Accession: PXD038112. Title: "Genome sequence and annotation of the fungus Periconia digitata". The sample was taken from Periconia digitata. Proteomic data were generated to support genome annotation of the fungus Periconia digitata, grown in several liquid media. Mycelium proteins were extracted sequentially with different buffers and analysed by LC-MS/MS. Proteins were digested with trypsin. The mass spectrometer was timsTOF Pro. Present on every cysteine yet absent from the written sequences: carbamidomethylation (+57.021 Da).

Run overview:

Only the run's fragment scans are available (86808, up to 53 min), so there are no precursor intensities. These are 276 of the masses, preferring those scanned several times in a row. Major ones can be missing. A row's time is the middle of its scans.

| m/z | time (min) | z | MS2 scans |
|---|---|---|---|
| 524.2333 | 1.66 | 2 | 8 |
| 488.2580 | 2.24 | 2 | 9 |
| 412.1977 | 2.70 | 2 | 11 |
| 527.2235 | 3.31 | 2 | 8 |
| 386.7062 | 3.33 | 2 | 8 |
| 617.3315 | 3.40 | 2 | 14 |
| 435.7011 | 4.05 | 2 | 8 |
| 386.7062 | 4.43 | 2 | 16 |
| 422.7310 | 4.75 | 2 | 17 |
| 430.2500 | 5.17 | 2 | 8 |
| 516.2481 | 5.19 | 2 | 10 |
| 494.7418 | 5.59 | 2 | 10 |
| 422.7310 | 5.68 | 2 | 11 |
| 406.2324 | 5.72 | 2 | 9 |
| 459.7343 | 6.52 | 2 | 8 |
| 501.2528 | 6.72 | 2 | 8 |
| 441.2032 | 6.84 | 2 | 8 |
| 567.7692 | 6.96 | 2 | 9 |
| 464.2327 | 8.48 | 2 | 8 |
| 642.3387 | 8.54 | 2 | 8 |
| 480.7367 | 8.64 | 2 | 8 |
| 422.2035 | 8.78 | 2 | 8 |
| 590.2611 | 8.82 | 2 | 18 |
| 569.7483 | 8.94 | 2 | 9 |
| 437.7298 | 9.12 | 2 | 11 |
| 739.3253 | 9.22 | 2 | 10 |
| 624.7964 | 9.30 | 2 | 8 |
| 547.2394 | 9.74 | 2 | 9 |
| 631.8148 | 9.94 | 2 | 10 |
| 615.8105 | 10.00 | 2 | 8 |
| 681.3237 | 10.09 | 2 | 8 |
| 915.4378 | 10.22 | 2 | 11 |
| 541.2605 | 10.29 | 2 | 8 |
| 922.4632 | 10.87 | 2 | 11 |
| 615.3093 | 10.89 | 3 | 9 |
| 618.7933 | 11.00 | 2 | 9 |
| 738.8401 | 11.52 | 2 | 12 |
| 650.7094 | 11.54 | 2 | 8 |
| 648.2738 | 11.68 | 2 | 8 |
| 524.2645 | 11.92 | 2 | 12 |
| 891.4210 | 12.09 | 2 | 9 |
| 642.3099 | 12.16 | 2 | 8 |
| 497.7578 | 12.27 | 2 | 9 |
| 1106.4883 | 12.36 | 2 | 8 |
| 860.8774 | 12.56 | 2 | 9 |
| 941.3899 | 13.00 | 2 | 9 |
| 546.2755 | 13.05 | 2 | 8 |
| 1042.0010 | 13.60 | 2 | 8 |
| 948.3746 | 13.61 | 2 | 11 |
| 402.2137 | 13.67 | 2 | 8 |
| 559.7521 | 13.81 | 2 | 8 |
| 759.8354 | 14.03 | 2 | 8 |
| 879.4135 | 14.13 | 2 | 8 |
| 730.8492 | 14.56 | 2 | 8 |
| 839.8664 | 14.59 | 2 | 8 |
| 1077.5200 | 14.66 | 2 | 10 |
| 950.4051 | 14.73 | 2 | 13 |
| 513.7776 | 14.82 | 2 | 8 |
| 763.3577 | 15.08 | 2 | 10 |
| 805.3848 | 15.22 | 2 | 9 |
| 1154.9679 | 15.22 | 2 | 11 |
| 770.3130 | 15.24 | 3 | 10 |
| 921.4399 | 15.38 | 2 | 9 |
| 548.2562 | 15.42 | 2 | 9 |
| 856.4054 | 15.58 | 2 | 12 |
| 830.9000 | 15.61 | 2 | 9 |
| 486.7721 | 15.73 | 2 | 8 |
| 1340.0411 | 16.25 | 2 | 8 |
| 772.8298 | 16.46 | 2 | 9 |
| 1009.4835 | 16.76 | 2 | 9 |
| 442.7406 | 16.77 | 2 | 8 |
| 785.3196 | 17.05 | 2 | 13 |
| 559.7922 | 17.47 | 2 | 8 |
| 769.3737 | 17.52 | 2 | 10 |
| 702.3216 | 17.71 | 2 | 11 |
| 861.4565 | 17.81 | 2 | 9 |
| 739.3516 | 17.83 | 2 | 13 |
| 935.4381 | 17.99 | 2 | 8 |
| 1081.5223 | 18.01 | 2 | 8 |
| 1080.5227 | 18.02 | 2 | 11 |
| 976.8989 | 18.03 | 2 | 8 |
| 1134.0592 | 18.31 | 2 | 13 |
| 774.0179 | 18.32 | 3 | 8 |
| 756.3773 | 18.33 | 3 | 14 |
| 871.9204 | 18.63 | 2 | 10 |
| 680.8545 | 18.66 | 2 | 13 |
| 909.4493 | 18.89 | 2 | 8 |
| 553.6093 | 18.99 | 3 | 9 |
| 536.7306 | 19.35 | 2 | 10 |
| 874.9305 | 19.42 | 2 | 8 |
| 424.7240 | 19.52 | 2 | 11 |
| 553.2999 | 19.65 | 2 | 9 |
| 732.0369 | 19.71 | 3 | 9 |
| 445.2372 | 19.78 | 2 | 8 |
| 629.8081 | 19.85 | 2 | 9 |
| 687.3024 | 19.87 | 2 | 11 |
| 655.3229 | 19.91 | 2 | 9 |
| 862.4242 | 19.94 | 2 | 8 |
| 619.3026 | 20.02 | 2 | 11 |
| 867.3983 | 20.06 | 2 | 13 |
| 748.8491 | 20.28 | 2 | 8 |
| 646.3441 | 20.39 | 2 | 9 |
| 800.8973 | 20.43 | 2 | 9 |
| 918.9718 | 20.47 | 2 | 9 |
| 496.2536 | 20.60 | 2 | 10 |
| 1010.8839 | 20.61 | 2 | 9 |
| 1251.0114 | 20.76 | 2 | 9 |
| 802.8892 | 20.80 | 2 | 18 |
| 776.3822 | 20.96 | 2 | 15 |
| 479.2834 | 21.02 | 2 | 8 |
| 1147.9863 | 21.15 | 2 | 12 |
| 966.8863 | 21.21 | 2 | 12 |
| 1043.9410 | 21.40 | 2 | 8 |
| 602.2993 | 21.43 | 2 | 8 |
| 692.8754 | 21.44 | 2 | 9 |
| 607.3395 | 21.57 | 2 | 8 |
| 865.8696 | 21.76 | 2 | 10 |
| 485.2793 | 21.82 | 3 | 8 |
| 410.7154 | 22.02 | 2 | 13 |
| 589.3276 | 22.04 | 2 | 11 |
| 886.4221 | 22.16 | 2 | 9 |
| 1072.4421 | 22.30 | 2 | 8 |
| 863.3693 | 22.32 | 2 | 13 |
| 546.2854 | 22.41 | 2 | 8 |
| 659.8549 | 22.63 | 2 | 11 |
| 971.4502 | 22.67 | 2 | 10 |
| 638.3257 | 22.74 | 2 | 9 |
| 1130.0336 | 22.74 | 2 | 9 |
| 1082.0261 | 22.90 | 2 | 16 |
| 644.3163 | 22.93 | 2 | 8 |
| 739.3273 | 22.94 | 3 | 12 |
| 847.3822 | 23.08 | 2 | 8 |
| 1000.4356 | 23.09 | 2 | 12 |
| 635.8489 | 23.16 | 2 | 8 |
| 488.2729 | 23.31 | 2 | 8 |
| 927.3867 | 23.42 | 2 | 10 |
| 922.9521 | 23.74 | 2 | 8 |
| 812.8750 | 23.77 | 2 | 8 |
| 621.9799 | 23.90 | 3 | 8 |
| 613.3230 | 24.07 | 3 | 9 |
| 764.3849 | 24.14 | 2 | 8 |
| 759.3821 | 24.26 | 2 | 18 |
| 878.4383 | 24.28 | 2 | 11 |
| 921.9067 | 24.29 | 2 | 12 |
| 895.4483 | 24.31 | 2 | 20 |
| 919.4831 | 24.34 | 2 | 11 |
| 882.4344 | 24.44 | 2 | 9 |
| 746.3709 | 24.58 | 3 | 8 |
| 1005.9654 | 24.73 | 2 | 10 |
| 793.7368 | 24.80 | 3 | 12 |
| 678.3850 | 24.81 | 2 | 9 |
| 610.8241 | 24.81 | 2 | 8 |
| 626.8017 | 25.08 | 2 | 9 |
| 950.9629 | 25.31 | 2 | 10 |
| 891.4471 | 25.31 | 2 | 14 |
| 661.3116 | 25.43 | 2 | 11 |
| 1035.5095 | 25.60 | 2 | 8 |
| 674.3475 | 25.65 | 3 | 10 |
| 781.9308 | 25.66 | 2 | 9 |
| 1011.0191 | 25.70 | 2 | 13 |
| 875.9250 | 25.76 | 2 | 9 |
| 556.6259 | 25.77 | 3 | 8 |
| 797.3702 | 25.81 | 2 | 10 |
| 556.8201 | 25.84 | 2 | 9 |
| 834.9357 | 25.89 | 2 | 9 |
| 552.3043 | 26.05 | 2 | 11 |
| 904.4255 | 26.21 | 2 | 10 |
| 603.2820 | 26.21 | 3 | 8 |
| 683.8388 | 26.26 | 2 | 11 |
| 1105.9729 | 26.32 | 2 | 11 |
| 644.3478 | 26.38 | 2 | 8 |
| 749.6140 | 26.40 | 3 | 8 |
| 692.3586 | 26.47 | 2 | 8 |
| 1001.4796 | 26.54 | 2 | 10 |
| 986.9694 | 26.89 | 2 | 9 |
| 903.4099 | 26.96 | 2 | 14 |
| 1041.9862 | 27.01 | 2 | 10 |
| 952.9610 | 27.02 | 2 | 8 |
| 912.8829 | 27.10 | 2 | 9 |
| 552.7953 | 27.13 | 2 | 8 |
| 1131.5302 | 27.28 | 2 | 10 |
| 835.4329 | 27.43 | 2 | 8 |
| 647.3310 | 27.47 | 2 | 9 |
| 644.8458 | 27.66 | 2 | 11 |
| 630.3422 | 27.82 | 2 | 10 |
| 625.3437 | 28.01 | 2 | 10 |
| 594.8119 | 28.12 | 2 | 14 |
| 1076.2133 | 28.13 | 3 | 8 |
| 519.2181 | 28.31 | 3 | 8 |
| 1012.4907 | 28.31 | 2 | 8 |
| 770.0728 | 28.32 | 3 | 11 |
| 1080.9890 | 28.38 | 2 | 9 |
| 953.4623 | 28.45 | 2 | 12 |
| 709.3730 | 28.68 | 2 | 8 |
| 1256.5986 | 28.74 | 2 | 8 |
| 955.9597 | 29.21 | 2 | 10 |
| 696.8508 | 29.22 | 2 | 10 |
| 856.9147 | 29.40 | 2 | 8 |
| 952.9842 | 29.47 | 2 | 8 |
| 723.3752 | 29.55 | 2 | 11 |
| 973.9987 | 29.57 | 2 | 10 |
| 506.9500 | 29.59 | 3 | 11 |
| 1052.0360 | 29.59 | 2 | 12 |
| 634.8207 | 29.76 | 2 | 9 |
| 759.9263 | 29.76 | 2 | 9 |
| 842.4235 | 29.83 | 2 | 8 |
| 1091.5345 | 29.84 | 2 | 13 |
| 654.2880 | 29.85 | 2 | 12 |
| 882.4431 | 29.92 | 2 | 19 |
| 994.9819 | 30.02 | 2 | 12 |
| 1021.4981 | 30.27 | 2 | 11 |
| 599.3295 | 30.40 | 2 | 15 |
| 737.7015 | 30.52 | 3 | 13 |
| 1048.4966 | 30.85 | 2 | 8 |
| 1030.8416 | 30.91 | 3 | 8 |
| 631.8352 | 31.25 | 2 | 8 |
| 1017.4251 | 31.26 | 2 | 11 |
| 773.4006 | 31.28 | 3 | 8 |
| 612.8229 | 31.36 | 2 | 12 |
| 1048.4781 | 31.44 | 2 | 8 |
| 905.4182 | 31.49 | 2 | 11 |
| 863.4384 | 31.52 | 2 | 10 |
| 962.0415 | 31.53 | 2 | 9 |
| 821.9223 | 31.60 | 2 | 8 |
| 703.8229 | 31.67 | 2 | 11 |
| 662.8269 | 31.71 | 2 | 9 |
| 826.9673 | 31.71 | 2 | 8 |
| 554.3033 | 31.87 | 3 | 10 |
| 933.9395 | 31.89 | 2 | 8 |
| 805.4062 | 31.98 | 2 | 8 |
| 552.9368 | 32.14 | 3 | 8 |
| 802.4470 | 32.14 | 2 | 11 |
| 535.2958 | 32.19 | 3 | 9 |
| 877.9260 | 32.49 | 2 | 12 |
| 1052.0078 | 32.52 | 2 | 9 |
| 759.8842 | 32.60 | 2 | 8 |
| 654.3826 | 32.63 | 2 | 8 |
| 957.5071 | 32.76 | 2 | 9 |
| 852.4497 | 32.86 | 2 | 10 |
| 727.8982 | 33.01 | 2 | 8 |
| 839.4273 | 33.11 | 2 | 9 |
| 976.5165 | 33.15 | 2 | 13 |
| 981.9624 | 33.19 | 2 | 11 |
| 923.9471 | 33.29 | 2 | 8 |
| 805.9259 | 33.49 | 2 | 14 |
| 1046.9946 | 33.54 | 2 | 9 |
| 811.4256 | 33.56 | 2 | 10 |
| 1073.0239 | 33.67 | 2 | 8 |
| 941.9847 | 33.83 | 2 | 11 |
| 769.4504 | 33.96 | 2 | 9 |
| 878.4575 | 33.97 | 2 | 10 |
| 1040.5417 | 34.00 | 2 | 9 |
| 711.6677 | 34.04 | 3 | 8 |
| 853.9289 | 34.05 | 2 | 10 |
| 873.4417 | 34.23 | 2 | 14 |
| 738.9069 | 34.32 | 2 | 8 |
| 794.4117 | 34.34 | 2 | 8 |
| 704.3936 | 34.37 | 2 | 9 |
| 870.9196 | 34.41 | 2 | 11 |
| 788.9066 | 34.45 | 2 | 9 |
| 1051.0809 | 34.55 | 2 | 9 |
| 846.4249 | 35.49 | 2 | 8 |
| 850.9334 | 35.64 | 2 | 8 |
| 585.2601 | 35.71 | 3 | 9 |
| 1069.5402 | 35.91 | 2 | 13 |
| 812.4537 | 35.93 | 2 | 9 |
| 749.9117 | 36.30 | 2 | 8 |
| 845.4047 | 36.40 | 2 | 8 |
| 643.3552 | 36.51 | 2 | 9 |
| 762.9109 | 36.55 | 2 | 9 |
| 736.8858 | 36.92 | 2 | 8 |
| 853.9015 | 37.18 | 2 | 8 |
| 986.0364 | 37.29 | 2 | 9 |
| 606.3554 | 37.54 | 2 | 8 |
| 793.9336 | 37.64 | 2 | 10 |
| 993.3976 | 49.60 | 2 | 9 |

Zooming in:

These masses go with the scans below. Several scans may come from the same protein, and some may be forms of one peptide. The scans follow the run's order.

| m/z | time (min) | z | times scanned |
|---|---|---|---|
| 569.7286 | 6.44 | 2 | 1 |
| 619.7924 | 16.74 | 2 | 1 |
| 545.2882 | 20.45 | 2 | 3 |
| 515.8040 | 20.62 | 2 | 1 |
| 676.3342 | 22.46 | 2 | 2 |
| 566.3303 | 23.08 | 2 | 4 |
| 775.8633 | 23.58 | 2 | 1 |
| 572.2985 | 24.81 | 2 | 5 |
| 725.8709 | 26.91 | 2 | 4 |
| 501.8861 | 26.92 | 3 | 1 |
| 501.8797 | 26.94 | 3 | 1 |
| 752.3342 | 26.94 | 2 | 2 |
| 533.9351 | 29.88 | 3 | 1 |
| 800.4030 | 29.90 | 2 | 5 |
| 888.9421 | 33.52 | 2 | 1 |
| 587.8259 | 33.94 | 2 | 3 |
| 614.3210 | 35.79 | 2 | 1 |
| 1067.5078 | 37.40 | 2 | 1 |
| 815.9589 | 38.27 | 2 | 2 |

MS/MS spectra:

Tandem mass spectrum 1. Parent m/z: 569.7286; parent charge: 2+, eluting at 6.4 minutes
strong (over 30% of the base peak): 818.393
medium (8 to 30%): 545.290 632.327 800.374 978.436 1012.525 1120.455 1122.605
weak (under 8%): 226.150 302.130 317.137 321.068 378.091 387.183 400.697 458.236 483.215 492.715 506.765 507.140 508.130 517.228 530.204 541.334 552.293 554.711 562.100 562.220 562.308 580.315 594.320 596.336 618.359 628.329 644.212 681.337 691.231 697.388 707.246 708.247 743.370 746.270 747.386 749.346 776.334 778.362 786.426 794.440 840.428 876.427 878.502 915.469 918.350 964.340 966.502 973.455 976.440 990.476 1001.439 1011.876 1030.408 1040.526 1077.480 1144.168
Putative IDs: {"CCGESLEQR": 0.98}
Labelled peaks: 321.068 -> b2, 378.091 -> b3, 387.183 -> int(GESL), 400.697 -> y7-H2O++, 507.140 -> b4, 632.327 -> y5, 707.246 -> b6, 743.370 -> y6-H2O, 800.374 -> y7-H2O, 818.393 -> y7, 964.340 -> b8, 978.436 -> y8

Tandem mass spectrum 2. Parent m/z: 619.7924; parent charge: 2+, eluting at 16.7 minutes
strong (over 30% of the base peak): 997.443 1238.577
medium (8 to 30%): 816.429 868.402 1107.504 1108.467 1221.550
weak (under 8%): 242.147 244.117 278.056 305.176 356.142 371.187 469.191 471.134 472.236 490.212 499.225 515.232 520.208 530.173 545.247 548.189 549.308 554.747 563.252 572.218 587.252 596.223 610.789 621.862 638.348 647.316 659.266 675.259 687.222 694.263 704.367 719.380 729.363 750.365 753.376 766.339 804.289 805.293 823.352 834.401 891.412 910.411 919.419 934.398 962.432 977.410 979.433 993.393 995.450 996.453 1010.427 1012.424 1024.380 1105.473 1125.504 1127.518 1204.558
Putative IDs: {"LQEDDSFVASK": 0.99}
Labelled peaks: 242.147 -> b2, 305.176 -> y3, 371.187 -> b3, 469.191 -> b4-NH3, 499.225 -> y9++, 554.747 -> y10-NH3++, 563.252 -> y10++, 610.789 -> p-H2O++, 638.348 -> y6, 753.376 -> y7, 868.402 -> y8, 934.398 -> b8, 979.433 -> y9-H2O, 997.443 -> y9, 1107.504 -> y10-H2O, 1108.467 -> y10-NH3, 1125.504 -> y10, 1238.577 -> p

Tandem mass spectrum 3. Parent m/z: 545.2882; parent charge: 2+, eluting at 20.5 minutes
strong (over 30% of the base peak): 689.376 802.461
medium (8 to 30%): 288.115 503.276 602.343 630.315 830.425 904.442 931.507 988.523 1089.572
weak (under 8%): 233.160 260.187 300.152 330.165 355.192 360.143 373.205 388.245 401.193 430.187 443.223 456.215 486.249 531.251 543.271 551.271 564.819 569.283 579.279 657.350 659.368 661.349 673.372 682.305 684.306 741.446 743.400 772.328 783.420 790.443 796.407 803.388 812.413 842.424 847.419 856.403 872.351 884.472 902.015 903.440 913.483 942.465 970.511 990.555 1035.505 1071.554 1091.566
Putative IDs: {"TGEISVDQLK": 0.99}
Labelled peaks: 288.115 -> b3, 300.152 -> int(GEI), 330.165 -> int(EIS), 373.205 -> a4, 388.245 -> y3, 401.193 -> b4, 430.187 -> int(SVDQ), 486.249 -> y4-NH3, 503.276 -> y4, 569.283 -> b6-H2O, 602.343 -> y5, 684.306 -> b7-H2O, 689.376 -> y6, 802.461 -> y7, 913.483 -> y8-H2O, 931.507 -> y8, 970.511 -> y9-H2O, 988.523 -> y9, 1089.572 -> p

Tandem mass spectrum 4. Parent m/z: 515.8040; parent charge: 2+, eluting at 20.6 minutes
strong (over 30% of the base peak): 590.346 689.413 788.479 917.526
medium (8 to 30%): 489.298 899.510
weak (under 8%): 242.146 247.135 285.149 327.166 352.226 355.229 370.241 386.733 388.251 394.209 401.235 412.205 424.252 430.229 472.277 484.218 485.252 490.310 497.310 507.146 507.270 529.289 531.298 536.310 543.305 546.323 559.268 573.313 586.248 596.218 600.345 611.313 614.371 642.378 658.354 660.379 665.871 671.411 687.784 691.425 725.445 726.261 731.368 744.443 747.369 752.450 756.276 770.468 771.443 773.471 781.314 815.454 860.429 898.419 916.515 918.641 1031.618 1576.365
Putative IDs: {"IEVVTTQLK": 0.99}
Labelled peaks: 242.146 -> int(QL), 370.241 -> y3-H2O, 388.251 -> y3, 401.235 -> int(VVTT), 430.229 -> int(VTTQ), 472.277 -> y4-NH3, 489.298 -> y4, 573.313 -> y5-NH3, 590.346 -> y5, 689.413 -> y6, 770.468 -> y7-H2O, 788.479 -> y7, 899.510 -> y8-H2O, 917.526 -> y8

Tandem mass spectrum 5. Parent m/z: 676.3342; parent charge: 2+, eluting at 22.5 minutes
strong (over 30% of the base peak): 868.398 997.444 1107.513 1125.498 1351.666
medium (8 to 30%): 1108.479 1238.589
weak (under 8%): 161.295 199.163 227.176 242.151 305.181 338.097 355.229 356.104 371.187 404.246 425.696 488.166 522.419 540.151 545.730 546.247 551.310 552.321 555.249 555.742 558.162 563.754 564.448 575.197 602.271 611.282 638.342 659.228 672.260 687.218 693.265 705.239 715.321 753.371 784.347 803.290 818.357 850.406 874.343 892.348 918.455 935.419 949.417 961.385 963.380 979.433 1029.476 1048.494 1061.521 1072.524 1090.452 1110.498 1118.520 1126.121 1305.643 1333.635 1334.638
Compared with scan 2, the neutral mass is about 113.08 Da heavier. Recurring here: that scan's y3, y6, y7, y8, y9 and y10. Moved by the same mass: scan 2's b2 to 355.229 (b3 here).
Putative IDs: {"ILQEDDSFVASK": 0.99}
Labelled peaks: 227.176 -> b2, 305.181 -> y3, 355.229 -> b3, 371.187 -> int(LQE), 404.246 -> y4, 425.696 -> y8-H2O++, 551.310 -> y5, 611.282 -> y11-NH3++, 638.342 -> y6, 753.371 -> y7, 784.347 -> b7-NH3, 850.406 -> y8-H2O, 868.398 -> y8, 979.433 -> y9-H2O, 997.444 -> y9, 1029.476 -> b9-H2O, 1107.513 -> y10-H2O, 1108.479 -> y10-NH3, 1118.520 -> b10, 1125.498 -> y10, 1238.589 -> y11, 1351.666 -> p

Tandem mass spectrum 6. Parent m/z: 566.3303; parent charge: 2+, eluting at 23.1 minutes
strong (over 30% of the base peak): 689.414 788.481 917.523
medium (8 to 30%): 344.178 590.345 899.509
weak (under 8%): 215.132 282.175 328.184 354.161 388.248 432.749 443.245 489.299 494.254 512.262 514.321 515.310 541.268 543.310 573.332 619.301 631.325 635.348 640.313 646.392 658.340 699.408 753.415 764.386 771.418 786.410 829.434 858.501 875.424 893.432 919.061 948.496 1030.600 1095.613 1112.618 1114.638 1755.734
Relative to scan 4, the neutral mass is about 101.05 Da heavier. Shared peaks include scan 4's y3, y4, y5, y6, y7 and y8.
Putative IDs: {"TIEVVTTQLK": 0.99}
Labelled peaks: 328.184 -> int(EVV), 344.178 -> b3, 388.248 -> y3, 443.245 -> b4, 489.299 -> y4, 590.345 -> y5, 689.414 -> y6, 788.481 -> y7, 899.509 -> y8-H2O, 917.523 -> y8, 1030.600 -> y9

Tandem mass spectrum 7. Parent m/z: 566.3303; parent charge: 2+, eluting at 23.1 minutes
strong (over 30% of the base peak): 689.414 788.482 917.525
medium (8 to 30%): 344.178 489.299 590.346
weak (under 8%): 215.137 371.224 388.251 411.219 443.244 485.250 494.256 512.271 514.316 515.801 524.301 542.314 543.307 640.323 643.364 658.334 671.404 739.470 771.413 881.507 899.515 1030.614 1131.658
Same precursor as scan 6 and at about the same time. Recurring here: scan 6's b4, y3, y4, y5, y6, y7, y8 and y9.
Putative IDs: {"TIEVVTTQLK": 0.99}
Labelled peaks: 215.137 -> b2, 344.178 -> b3, 371.224 -> y3-NH3, 388.251 -> y3, 443.244 -> b4, 489.299 -> y4, 514.316 -> a5, 515.801 -> y9++, 524.301 -> b5-H2O, 542.314 -> b5, 590.346 -> y5, 643.364 -> b6, 671.404 -> y6-H2O, 689.414 -> y6, 788.482 -> y7, 899.515 -> y8-H2O, 917.525 -> y8, 1030.614 -> y9, 1131.658 -> p

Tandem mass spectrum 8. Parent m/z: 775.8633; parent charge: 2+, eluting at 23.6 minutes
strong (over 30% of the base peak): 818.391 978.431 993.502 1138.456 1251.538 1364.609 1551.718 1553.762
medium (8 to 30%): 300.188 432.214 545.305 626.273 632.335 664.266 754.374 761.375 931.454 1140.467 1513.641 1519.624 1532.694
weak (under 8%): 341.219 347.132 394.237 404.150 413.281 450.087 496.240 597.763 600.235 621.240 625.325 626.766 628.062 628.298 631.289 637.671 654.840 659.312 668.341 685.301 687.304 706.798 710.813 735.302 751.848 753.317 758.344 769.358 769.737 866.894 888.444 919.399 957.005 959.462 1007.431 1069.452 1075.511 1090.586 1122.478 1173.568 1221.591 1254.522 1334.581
Against scan 1, this peptide measures about 412.27 Da heavier. The peaks in common include that scan's y5, y7 and y8. Moved by the same mass: that scan's b4 to 919.399 (b8 here).
Putative IDs: {"SVILCCGESLEQR": 0.99}
Labelled peaks: 300.188 -> b3, 413.281 -> b4, 432.214 -> y3, 545.305 -> y4, 626.273 -> y10++, 632.335 -> y5, 761.375 -> y6, 818.391 -> y7, 919.399 -> b8, 978.431 -> y8, 1138.456 -> y9, 1251.538 -> y10, 1364.609 -> y11

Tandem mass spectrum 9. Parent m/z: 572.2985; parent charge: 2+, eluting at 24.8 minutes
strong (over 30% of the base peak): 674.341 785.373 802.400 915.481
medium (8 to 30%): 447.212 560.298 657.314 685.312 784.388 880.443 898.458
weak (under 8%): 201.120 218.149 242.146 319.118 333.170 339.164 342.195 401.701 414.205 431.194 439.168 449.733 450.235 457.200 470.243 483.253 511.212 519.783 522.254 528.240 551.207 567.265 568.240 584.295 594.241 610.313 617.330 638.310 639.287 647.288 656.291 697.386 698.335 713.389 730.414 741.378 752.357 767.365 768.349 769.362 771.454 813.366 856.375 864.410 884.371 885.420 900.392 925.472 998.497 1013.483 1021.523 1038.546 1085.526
Putative IDs: {"DIIQNLNDAK": 0.99}
Labelled peaks: 201.120 -> a2, 218.149 -> y2, 242.146 -> int(IQ), 333.170 -> y3, 342.195 -> b3, 401.701 -> y7++, 447.212 -> y4, 449.733 -> y8-NH3++, 457.200 -> int(NLND), 560.298 -> y5, 567.265 -> b5-NH3, 584.295 -> b5, 657.314 -> y6-NH3, 674.341 -> y6, 697.386 -> b6, 784.388 -> y7-H2O, 785.373 -> y7-NH3, 802.400 -> y7, 898.458 -> y8-NH3, 915.481 -> y8

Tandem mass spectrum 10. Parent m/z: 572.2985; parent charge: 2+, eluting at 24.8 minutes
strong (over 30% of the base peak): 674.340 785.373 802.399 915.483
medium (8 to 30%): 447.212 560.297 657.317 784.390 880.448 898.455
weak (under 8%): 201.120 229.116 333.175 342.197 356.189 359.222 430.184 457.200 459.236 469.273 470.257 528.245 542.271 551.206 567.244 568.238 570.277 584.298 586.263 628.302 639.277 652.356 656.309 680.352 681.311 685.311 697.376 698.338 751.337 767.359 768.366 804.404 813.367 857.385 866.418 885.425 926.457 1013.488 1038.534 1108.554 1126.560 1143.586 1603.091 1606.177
The same precursor as scan 9 and at about the same time. The peaks in common include that scan's b5, b6, y3, y4, y5, y6, y7 and y8.
Putative IDs: {"DIIQNLNDAK": 0.99}
Labelled peaks: 201.120 -> a2, 229.116 -> b2, 333.175 -> y3, 342.197 -> b3, 356.189 -> int(IQN), 430.184 -> y4-NH3, 447.212 -> y4, 457.200 -> int(NLND), 469.273 -> int(IIQN), 470.257 -> b4, 560.297 -> y5, 584.298 -> b5, 657.317 -> y6-NH3, 674.340 -> y6, 680.352 -> b6-NH3, 697.376 -> b6, 784.390 -> y7-H2O, 785.373 -> y7-NH3, 802.399 -> y7, 898.455 -> y8-NH3, 915.483 -> y8, 926.457 -> b8, 1143.586 -> p

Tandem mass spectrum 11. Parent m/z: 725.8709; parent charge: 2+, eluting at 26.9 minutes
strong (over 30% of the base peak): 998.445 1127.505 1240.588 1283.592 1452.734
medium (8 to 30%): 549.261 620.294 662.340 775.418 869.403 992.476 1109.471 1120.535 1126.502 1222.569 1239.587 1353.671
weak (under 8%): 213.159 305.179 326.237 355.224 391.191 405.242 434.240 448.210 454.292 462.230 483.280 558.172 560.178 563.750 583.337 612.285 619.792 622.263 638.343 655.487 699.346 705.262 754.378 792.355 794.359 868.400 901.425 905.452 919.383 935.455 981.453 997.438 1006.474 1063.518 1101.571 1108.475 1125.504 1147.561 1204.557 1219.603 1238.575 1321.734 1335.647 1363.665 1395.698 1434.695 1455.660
Against scan 5, this peptide measures about 99.07 Da heavier. Recurring here: scan 5's y3, y6, y8, y9, y10 and y11. Shifted by that mass: scan 5's b3 to 454.292 (b4 here).
Putative IDs: {"VILQEDDSFVASK": 0.90}
Labelled peaks: 213.159 -> b2, 305.179 -> y3, 326.237 -> b3, 454.292 -> b4, 583.337 -> b5, 619.792 -> y11++, 638.343 -> y6, 868.400 -> y8, 997.438 -> y9, 1108.475 -> y10-NH3, 1125.504 -> y10, 1238.575 -> y11

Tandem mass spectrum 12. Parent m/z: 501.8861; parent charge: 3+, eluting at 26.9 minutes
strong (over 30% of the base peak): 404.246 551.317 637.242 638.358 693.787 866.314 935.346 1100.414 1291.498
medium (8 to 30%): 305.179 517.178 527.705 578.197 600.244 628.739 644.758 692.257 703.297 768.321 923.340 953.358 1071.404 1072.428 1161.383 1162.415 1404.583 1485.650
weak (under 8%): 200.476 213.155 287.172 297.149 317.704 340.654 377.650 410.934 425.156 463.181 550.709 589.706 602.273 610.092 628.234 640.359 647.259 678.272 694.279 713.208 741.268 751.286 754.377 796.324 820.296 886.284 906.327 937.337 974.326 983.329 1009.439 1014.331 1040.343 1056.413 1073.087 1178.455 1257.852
Against scan 11, the neutral mass is about 52.91 Da heavier. The peaks in common include that scan's y3 and y6. Shifted by that mass: scan 11's y11 to 1291.498.
Putative IDs: {"VILQEDDSFVASK, carrying an iron(III) ion in place of three protons (+52.911 Da) at an undetermined site": 0.90}
Labelled peaks: 287.172 -> y3-H2O, 305.179 -> y3, 404.246 -> y4, 517.178 -> y9-NH3++, 551.317 -> y5, 589.706 -> y10++, 637.242 -> y11-H2O++, 638.358 -> y6, 693.787 -> y12-H2O++, 694.279 -> y12-NH3++, 751.286 -> b6, 866.314 -> b7, 935.346 -> b8-H2O, 953.358 -> b8, 1100.414 -> b9, 1161.383 -> y10-NH3, 1291.498 -> y11, 1404.583 -> y12

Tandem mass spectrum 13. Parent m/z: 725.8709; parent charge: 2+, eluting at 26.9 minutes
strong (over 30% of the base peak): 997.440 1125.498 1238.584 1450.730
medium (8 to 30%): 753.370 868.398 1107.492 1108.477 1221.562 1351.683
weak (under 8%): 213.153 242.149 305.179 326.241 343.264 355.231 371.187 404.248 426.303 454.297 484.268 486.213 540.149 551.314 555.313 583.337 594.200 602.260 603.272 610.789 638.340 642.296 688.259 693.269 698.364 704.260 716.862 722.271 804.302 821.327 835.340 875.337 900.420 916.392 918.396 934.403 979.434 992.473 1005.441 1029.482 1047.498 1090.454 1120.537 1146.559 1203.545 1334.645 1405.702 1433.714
Same precursor as scan 11 and at about the same time. Shared peaks include scan 11's b4, b5, y3, y6, y8, y9, y10 and y11.
Putative IDs: {"VILQEDDSFVASK": 0.99}
Labelled peaks: 242.149 -> int(LQ), 305.179 -> y3, 326.241 -> b3, 355.231 -> int(ILQ), 371.187 -> int(LQE), 404.248 -> y4, 426.303 -> a4, 454.297 -> b4, 486.213 -> int(LQED), 551.314 -> y5, 583.337 -> b5, 610.789 -> y11-H2O++, 638.340 -> y6, 698.364 -> b6, 716.862 -> p-H2O++, 753.370 -> y7, 868.398 -> y8, 900.420 -> b8, 979.434 -> y9-H2O, 997.440 -> y9, 1029.482 -> b9-H2O, 1047.498 -> b9, 1107.492 -> y10-H2O, 1108.477 -> y10-NH3, 1125.498 -> y10, 1146.559 -> b10, 1221.562 -> y11-NH3, 1238.584 -> y11, 1334.645 -> y12-NH3, 1351.683 -> y12, 1450.730 -> p

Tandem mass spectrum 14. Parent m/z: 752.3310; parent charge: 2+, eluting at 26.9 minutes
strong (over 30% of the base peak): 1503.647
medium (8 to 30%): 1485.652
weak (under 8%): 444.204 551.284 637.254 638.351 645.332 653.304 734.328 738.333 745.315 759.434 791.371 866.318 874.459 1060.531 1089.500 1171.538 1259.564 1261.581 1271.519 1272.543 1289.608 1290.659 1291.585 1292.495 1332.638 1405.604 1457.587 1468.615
Putative IDs: {"VILQEDDSFVASK + an iron(III) ion in place of three protons (+52.911 Da) (site open)": 0.35, "none of these": 0.65}
Labelled peaks: 637.254 -> y11-H2O++, 638.351 -> y6, 866.318 -> b7, 1503.647 -> p

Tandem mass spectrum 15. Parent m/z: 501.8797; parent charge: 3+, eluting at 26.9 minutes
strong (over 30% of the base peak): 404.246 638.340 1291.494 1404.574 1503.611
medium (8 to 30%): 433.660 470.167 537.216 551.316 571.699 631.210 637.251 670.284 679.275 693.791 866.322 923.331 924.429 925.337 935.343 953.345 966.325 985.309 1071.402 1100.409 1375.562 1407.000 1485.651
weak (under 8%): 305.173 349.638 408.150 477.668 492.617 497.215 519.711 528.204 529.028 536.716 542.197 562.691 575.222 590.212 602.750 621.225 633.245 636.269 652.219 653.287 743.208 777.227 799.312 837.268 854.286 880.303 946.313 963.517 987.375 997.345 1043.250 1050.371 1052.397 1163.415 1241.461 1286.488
The same precursor as scan 12 and at about the same time. A modification may sit on another residue here, which would move the fragments between the two sites. Recurring here: scan 12's b7, b8, b9, y4, y5, y11 and y12.
Putative IDs: {"VILQEDDSFVASK + an iron(III) ion in place of three protons (+52.911 Da) (site open)": 0.85, "none of these": 0.15}
Labelled peaks: 404.246 -> y4, 551.316 -> y5, 637.251 -> y11-H2O++, 638.340 -> y6, 693.791 -> y12-H2O++, 866.322 -> b7, 925.337 -> a8, 935.343 -> b8-H2O, 953.345 -> b8, 1050.371 -> y9, 1100.409 -> b9, 1291.494 -> y11, 1404.574 -> y12

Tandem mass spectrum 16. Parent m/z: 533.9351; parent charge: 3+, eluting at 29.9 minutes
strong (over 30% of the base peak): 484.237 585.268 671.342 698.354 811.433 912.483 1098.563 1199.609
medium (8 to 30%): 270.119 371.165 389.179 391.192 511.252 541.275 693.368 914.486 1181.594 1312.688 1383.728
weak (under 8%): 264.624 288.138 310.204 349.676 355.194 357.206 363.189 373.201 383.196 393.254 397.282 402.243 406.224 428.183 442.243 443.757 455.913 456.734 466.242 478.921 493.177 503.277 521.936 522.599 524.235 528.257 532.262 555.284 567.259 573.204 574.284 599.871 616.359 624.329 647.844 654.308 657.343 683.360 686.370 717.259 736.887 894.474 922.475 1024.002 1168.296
Putative IDs: {"ESAITWTILGHSER": 0.99}
Labelled peaks: 264.624 -> y4++, 349.676 -> y6++, 383.196 -> b4-H2O, 389.179 -> int(TWT), 391.192 -> y3, 406.224 -> y7++, 484.237 -> b5-H2O, 528.257 -> y4, 541.275 -> y9-NH3++, 567.259 -> y5-H2O, 585.268 -> y5, 647.844 -> y11-H2O++, 683.360 -> y12-H2O++, 698.354 -> y6, 811.433 -> y7, 894.474 -> y8-H2O, 912.483 -> y8, 1098.563 -> y9, 1181.594 -> y10-H2O, 1199.609 -> y10, 1312.688 -> y11, 1383.728 -> y12

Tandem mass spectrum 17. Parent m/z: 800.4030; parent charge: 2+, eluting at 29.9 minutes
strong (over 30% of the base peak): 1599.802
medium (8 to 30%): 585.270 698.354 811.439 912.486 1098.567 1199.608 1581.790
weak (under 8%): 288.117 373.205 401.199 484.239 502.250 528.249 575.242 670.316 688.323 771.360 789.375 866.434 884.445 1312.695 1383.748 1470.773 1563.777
Same neutral mass as scan 16, in a different charge state and at about the same time. Recurring here: scan 16's y5, y6, y7, y8, y9, y10, y11 and y12.
Putative IDs: {"ESAITWTILGHSER": 0.99}
Labelled peaks: 288.117 -> b3, 373.205 -> a4, 401.199 -> b4, 484.239 -> b5-H2O, 502.250 -> b5, 528.249 -> y4, 585.270 -> y5, 670.316 -> b6-H2O, 688.323 -> b6, 698.354 -> y6, 771.360 -> b7-H2O, 789.375 -> b7, 811.439 -> y7, 884.445 -> b8-H2O, 912.486 -> y8, 1098.567 -> y9, 1199.608 -> y10, 1312.695 -> y11, 1383.748 -> y12, 1470.773 -> y13, 1599.802 -> p

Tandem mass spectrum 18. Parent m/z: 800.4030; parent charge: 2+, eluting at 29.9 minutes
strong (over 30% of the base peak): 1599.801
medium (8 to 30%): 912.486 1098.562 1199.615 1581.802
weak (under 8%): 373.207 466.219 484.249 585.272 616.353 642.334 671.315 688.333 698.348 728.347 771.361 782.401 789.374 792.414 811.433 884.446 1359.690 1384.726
The same precursor as scan 17 and at about the same time. Recurring here: that scan's b6, b7, y5, y6, y7, y8, y9 and y10.
Putative IDs: {"ESAITWTILGHSER": 0.90}
Labelled peaks: 373.207 -> int(SAIT), 585.272 -> y5, 688.333 -> b6, 698.348 -> y6, 771.361 -> b7-H2O, 789.374 -> b7, 811.433 -> y7, 884.446 -> b8-H2O, 912.486 -> y8, 1098.562 -> y9, 1199.615 -> y10, 1599.801 -> p

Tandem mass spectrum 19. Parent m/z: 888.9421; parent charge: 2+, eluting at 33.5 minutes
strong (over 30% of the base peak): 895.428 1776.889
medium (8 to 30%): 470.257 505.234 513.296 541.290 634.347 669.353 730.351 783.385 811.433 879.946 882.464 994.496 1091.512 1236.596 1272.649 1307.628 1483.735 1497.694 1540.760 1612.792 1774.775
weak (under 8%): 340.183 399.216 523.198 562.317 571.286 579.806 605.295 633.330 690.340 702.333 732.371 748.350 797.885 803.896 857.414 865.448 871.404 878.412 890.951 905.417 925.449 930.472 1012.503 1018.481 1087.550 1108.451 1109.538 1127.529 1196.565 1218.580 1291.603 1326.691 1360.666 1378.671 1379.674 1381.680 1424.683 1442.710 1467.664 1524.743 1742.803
Putative IDs: {"GLEVAAQNVFDKPNGAF": 0.99}
Labelled peaks: 399.216 -> b4, 470.257 -> b5, 505.234 -> y5, 513.296 -> a6, 541.290 -> b6, 633.330 -> y6, 669.353 -> b7, 730.351 -> y7-H2O, 748.350 -> y7, 783.385 -> b8, 797.885 -> b16-NH3++, 803.896 -> y15++, 865.448 -> b9-NH3, 878.412 -> y8-NH3, 879.946 -> p-H2O++, 882.464 -> b9, 895.428 -> y8, 994.496 -> y9, 1012.503 -> b10-NH3, 1091.512 -> y10-NH3, 1127.529 -> b11-NH3, 1218.580 -> y11-H2O, 1236.596 -> y11, 1272.649 -> b12, 1307.628 -> y12, 1360.666 -> y13-H2O, 1378.671 -> y13, 1379.674 -> y13 isotope, 1483.735 -> b14, 1540.760 -> b15, 1776.889 -> p

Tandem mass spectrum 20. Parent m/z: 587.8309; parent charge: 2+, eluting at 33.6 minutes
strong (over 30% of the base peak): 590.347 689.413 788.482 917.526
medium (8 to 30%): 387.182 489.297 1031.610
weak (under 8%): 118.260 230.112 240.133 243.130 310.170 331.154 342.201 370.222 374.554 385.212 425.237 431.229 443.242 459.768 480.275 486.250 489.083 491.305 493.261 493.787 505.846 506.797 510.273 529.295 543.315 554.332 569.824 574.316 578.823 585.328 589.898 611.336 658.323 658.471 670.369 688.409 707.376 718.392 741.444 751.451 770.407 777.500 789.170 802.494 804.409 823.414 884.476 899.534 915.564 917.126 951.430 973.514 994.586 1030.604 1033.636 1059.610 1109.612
Relative to scan 6, the neutral mass is about 43.00 Da heavier. Shared peaks include scan 6's y4, y5, y6, y7, y8 and y9. Moved by the same mass: scan 6's b3 to 387.182, b4 to 486.250.
Putative IDs: {"(+43.01)-TIEVVTTQLK": 0.90}
Labelled peaks: 230.112 -> int(TQ), 240.133 -> b2-H2O, 243.130 -> int(IE), 342.201 -> int(IEV), 387.182 -> b3, 486.250 -> b4, 489.297 -> y4, 506.797 -> y9-H2O++, 578.823 -> p-H2O++, 585.328 -> b5, 590.347 -> y5, 689.413 -> y6, 788.482 -> y7, 917.526 -> y8, 1030.604 -> y9

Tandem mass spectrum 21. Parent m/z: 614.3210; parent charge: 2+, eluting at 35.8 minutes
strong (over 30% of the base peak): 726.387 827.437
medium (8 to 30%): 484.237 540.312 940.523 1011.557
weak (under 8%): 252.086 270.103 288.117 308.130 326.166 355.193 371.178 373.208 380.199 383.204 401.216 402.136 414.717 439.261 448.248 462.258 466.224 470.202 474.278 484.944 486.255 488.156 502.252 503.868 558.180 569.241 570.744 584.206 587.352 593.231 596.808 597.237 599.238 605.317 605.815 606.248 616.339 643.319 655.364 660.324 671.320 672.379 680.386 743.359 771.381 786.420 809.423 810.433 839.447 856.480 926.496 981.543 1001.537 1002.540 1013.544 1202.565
Against scan 16, this peptide measures about 372.16 Da lighter. Moved by the same mass: that scan's y10 to 827.437 (y7 here), y11 to 940.523 (y8 here), y12 to 1011.557 (y9 here).
Putative IDs: {"ESAITWTILGH": 0.99}
Labelled peaks: 288.117 -> b3, 373.208 -> int(SAIT), 383.204 -> int(ITW-H2O), 401.216 -> int(ITW), 439.261 -> y4, 484.237 -> b5-H2O, 502.252 -> b5, 540.312 -> y5, 605.317 -> p-H2O++, 605.815 -> p-NH3++, 726.387 -> y6, 809.423 -> y7-H2O, 827.437 -> y7, 940.523 -> y8, 1011.557 -> y9

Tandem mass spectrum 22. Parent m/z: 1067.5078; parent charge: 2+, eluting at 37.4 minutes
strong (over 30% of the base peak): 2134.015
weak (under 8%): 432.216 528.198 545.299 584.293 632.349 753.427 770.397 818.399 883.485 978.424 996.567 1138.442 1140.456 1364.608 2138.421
Compared with scan 8, this peptide measures about 583.29 Da heavier. Recurring here: scan 8's y3, y4, y7, y8, y9 and y11. Shifted by that mass: scan 8's b3 to 883.485 (b10 here), b4 to 996.567 (b11 here).
Putative IDs: {"AAVDGGLSVILCCGESLEQR": 0.90}
Labelled peaks: 432.216 -> y3, 545.299 -> y4, 584.293 -> b7, 770.397 -> b9, 818.399 -> y7, 883.485 -> b10, 978.424 -> y8, 996.567 -> b11, 1138.442 -> y9, 1364.608 -> y11, 2134.015 -> p

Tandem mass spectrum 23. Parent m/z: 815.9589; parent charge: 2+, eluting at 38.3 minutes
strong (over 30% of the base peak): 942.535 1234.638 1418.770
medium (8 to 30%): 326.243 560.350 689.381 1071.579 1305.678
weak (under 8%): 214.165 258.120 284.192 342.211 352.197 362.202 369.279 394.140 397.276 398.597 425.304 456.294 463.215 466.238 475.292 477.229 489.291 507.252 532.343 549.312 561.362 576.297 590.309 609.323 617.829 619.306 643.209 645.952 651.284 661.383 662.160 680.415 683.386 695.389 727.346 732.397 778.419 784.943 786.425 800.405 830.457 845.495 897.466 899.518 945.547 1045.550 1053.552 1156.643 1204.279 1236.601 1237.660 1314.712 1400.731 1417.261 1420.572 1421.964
Putative IDs: {"IVIAYEPIWAIGTGK": 0.99}
Labelled peaks: 326.243 -> b3, 362.202 -> y4, 397.276 -> b4, 475.292 -> y5, 477.229 -> int(IAYE), 532.343 -> a5, 560.350 -> b5, 609.323 -> y11-NH3++, 617.829 -> y11++, 689.381 -> b6, 732.397 -> y7, 786.425 -> b7, 845.495 -> y8, 899.518 -> b8, 942.535 -> y9, 1053.552 -> y10-H2O, 1071.579 -> y10, 1156.643 -> b10, 1234.638 -> y11, 1305.678 -> y12, 1400.731 -> y13-H2O, 1418.770 -> y13

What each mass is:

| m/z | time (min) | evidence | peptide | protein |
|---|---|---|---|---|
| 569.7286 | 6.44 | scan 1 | CCGESLEQR | Triosephosphate isomerase (A0A9W4XWJ0) |
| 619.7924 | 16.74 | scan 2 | LQEDDSFVASK | Triosephosphate isomerase (A0A9W4XWJ0) |
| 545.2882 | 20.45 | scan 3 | TGEISVDQLK | Triosephosphate isomerase (A0A9W4XWJ0) |
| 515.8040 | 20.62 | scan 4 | IEVVTTQLK | Triosephosphate isomerase (A0A9W4XWJ0) |
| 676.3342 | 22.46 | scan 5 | ILQEDDSFVASK | Triosephosphate isomerase (A0A9W4XWJ0) |
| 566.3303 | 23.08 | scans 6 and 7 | TIEVVTTQLK | Triosephosphate isomerase (A0A9W4XWJ0) |
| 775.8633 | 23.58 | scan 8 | SVILCCGESLEQR | Triosephosphate isomerase (A0A9W4XWJ0) |
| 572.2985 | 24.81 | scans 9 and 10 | DIIQNLNDAK | Triosephosphate isomerase (A0A9W4XWJ0) |
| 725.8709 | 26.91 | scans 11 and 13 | VILQEDDSFVASK | Triosephosphate isomerase (A0A9W4XWJ0) |
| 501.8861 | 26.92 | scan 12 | VILQEDDSFVASK, carrying an iron(III) ion in place of three protons (+52.911 Da) at an undetermined site | Triosephosphate isomerase (A0A9W4XWJ0) |
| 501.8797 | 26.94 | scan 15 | VILQEDDSFVASK with an iron(III) ion in place of three protons (+52.911 Da); the site is not settled | Triosephosphate isomerase (A0A9W4XWJ0) |
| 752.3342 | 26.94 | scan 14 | VILQEDDSFVASK with an iron(III) ion in place of three protons (+52.911 Da); the site is not settled (only a guess) | Triosephosphate isomerase (A0A9W4XWJ0), if the peptide is right |
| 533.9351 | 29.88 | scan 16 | ESAITWTILGHSER | Triosephosphate isomerase (A0A9W4XWJ0) |
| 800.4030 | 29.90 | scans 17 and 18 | ESAITWTILGHSER | Triosephosphate isomerase (A0A9W4XWJ0) |
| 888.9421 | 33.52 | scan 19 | GLEVAAQNVFDKPNGAF | Triosephosphate isomerase (A0A9W4XWJ0) |
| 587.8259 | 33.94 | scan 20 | (+43.01)-TIEVVTTQLK | Triosephosphate isomerase (A0A9W4XWJ0) |
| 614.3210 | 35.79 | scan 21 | ESAITWTILGH | Triosephosphate isomerase (A0A9W4XWJ0) |
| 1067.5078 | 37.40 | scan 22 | AAVDGGLSVILCCGESLEQR | Triosephosphate isomerase (A0A9W4XWJ0) |
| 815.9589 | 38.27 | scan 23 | IVIAYEPIWAIGTGK | Triosephosphate isomerase (A0A9W4XWJ0) |

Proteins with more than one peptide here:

- Scans 1, 2, 3, 4, 5, 6, 7, 8, 9, 10, 11, 12, 13, 15, 16, 17, 18, 19, 20, 21, 22 and 23: 14 peptides of Triosephosphate isomerase (PDIGIT_LOCUS14128, A0A9W4XWJ0). These scans cover residues 22-31, 57-97, 99-111, 114-133, 138-147 and 159-173 of its 248 residues. Scan 14 may belong here too.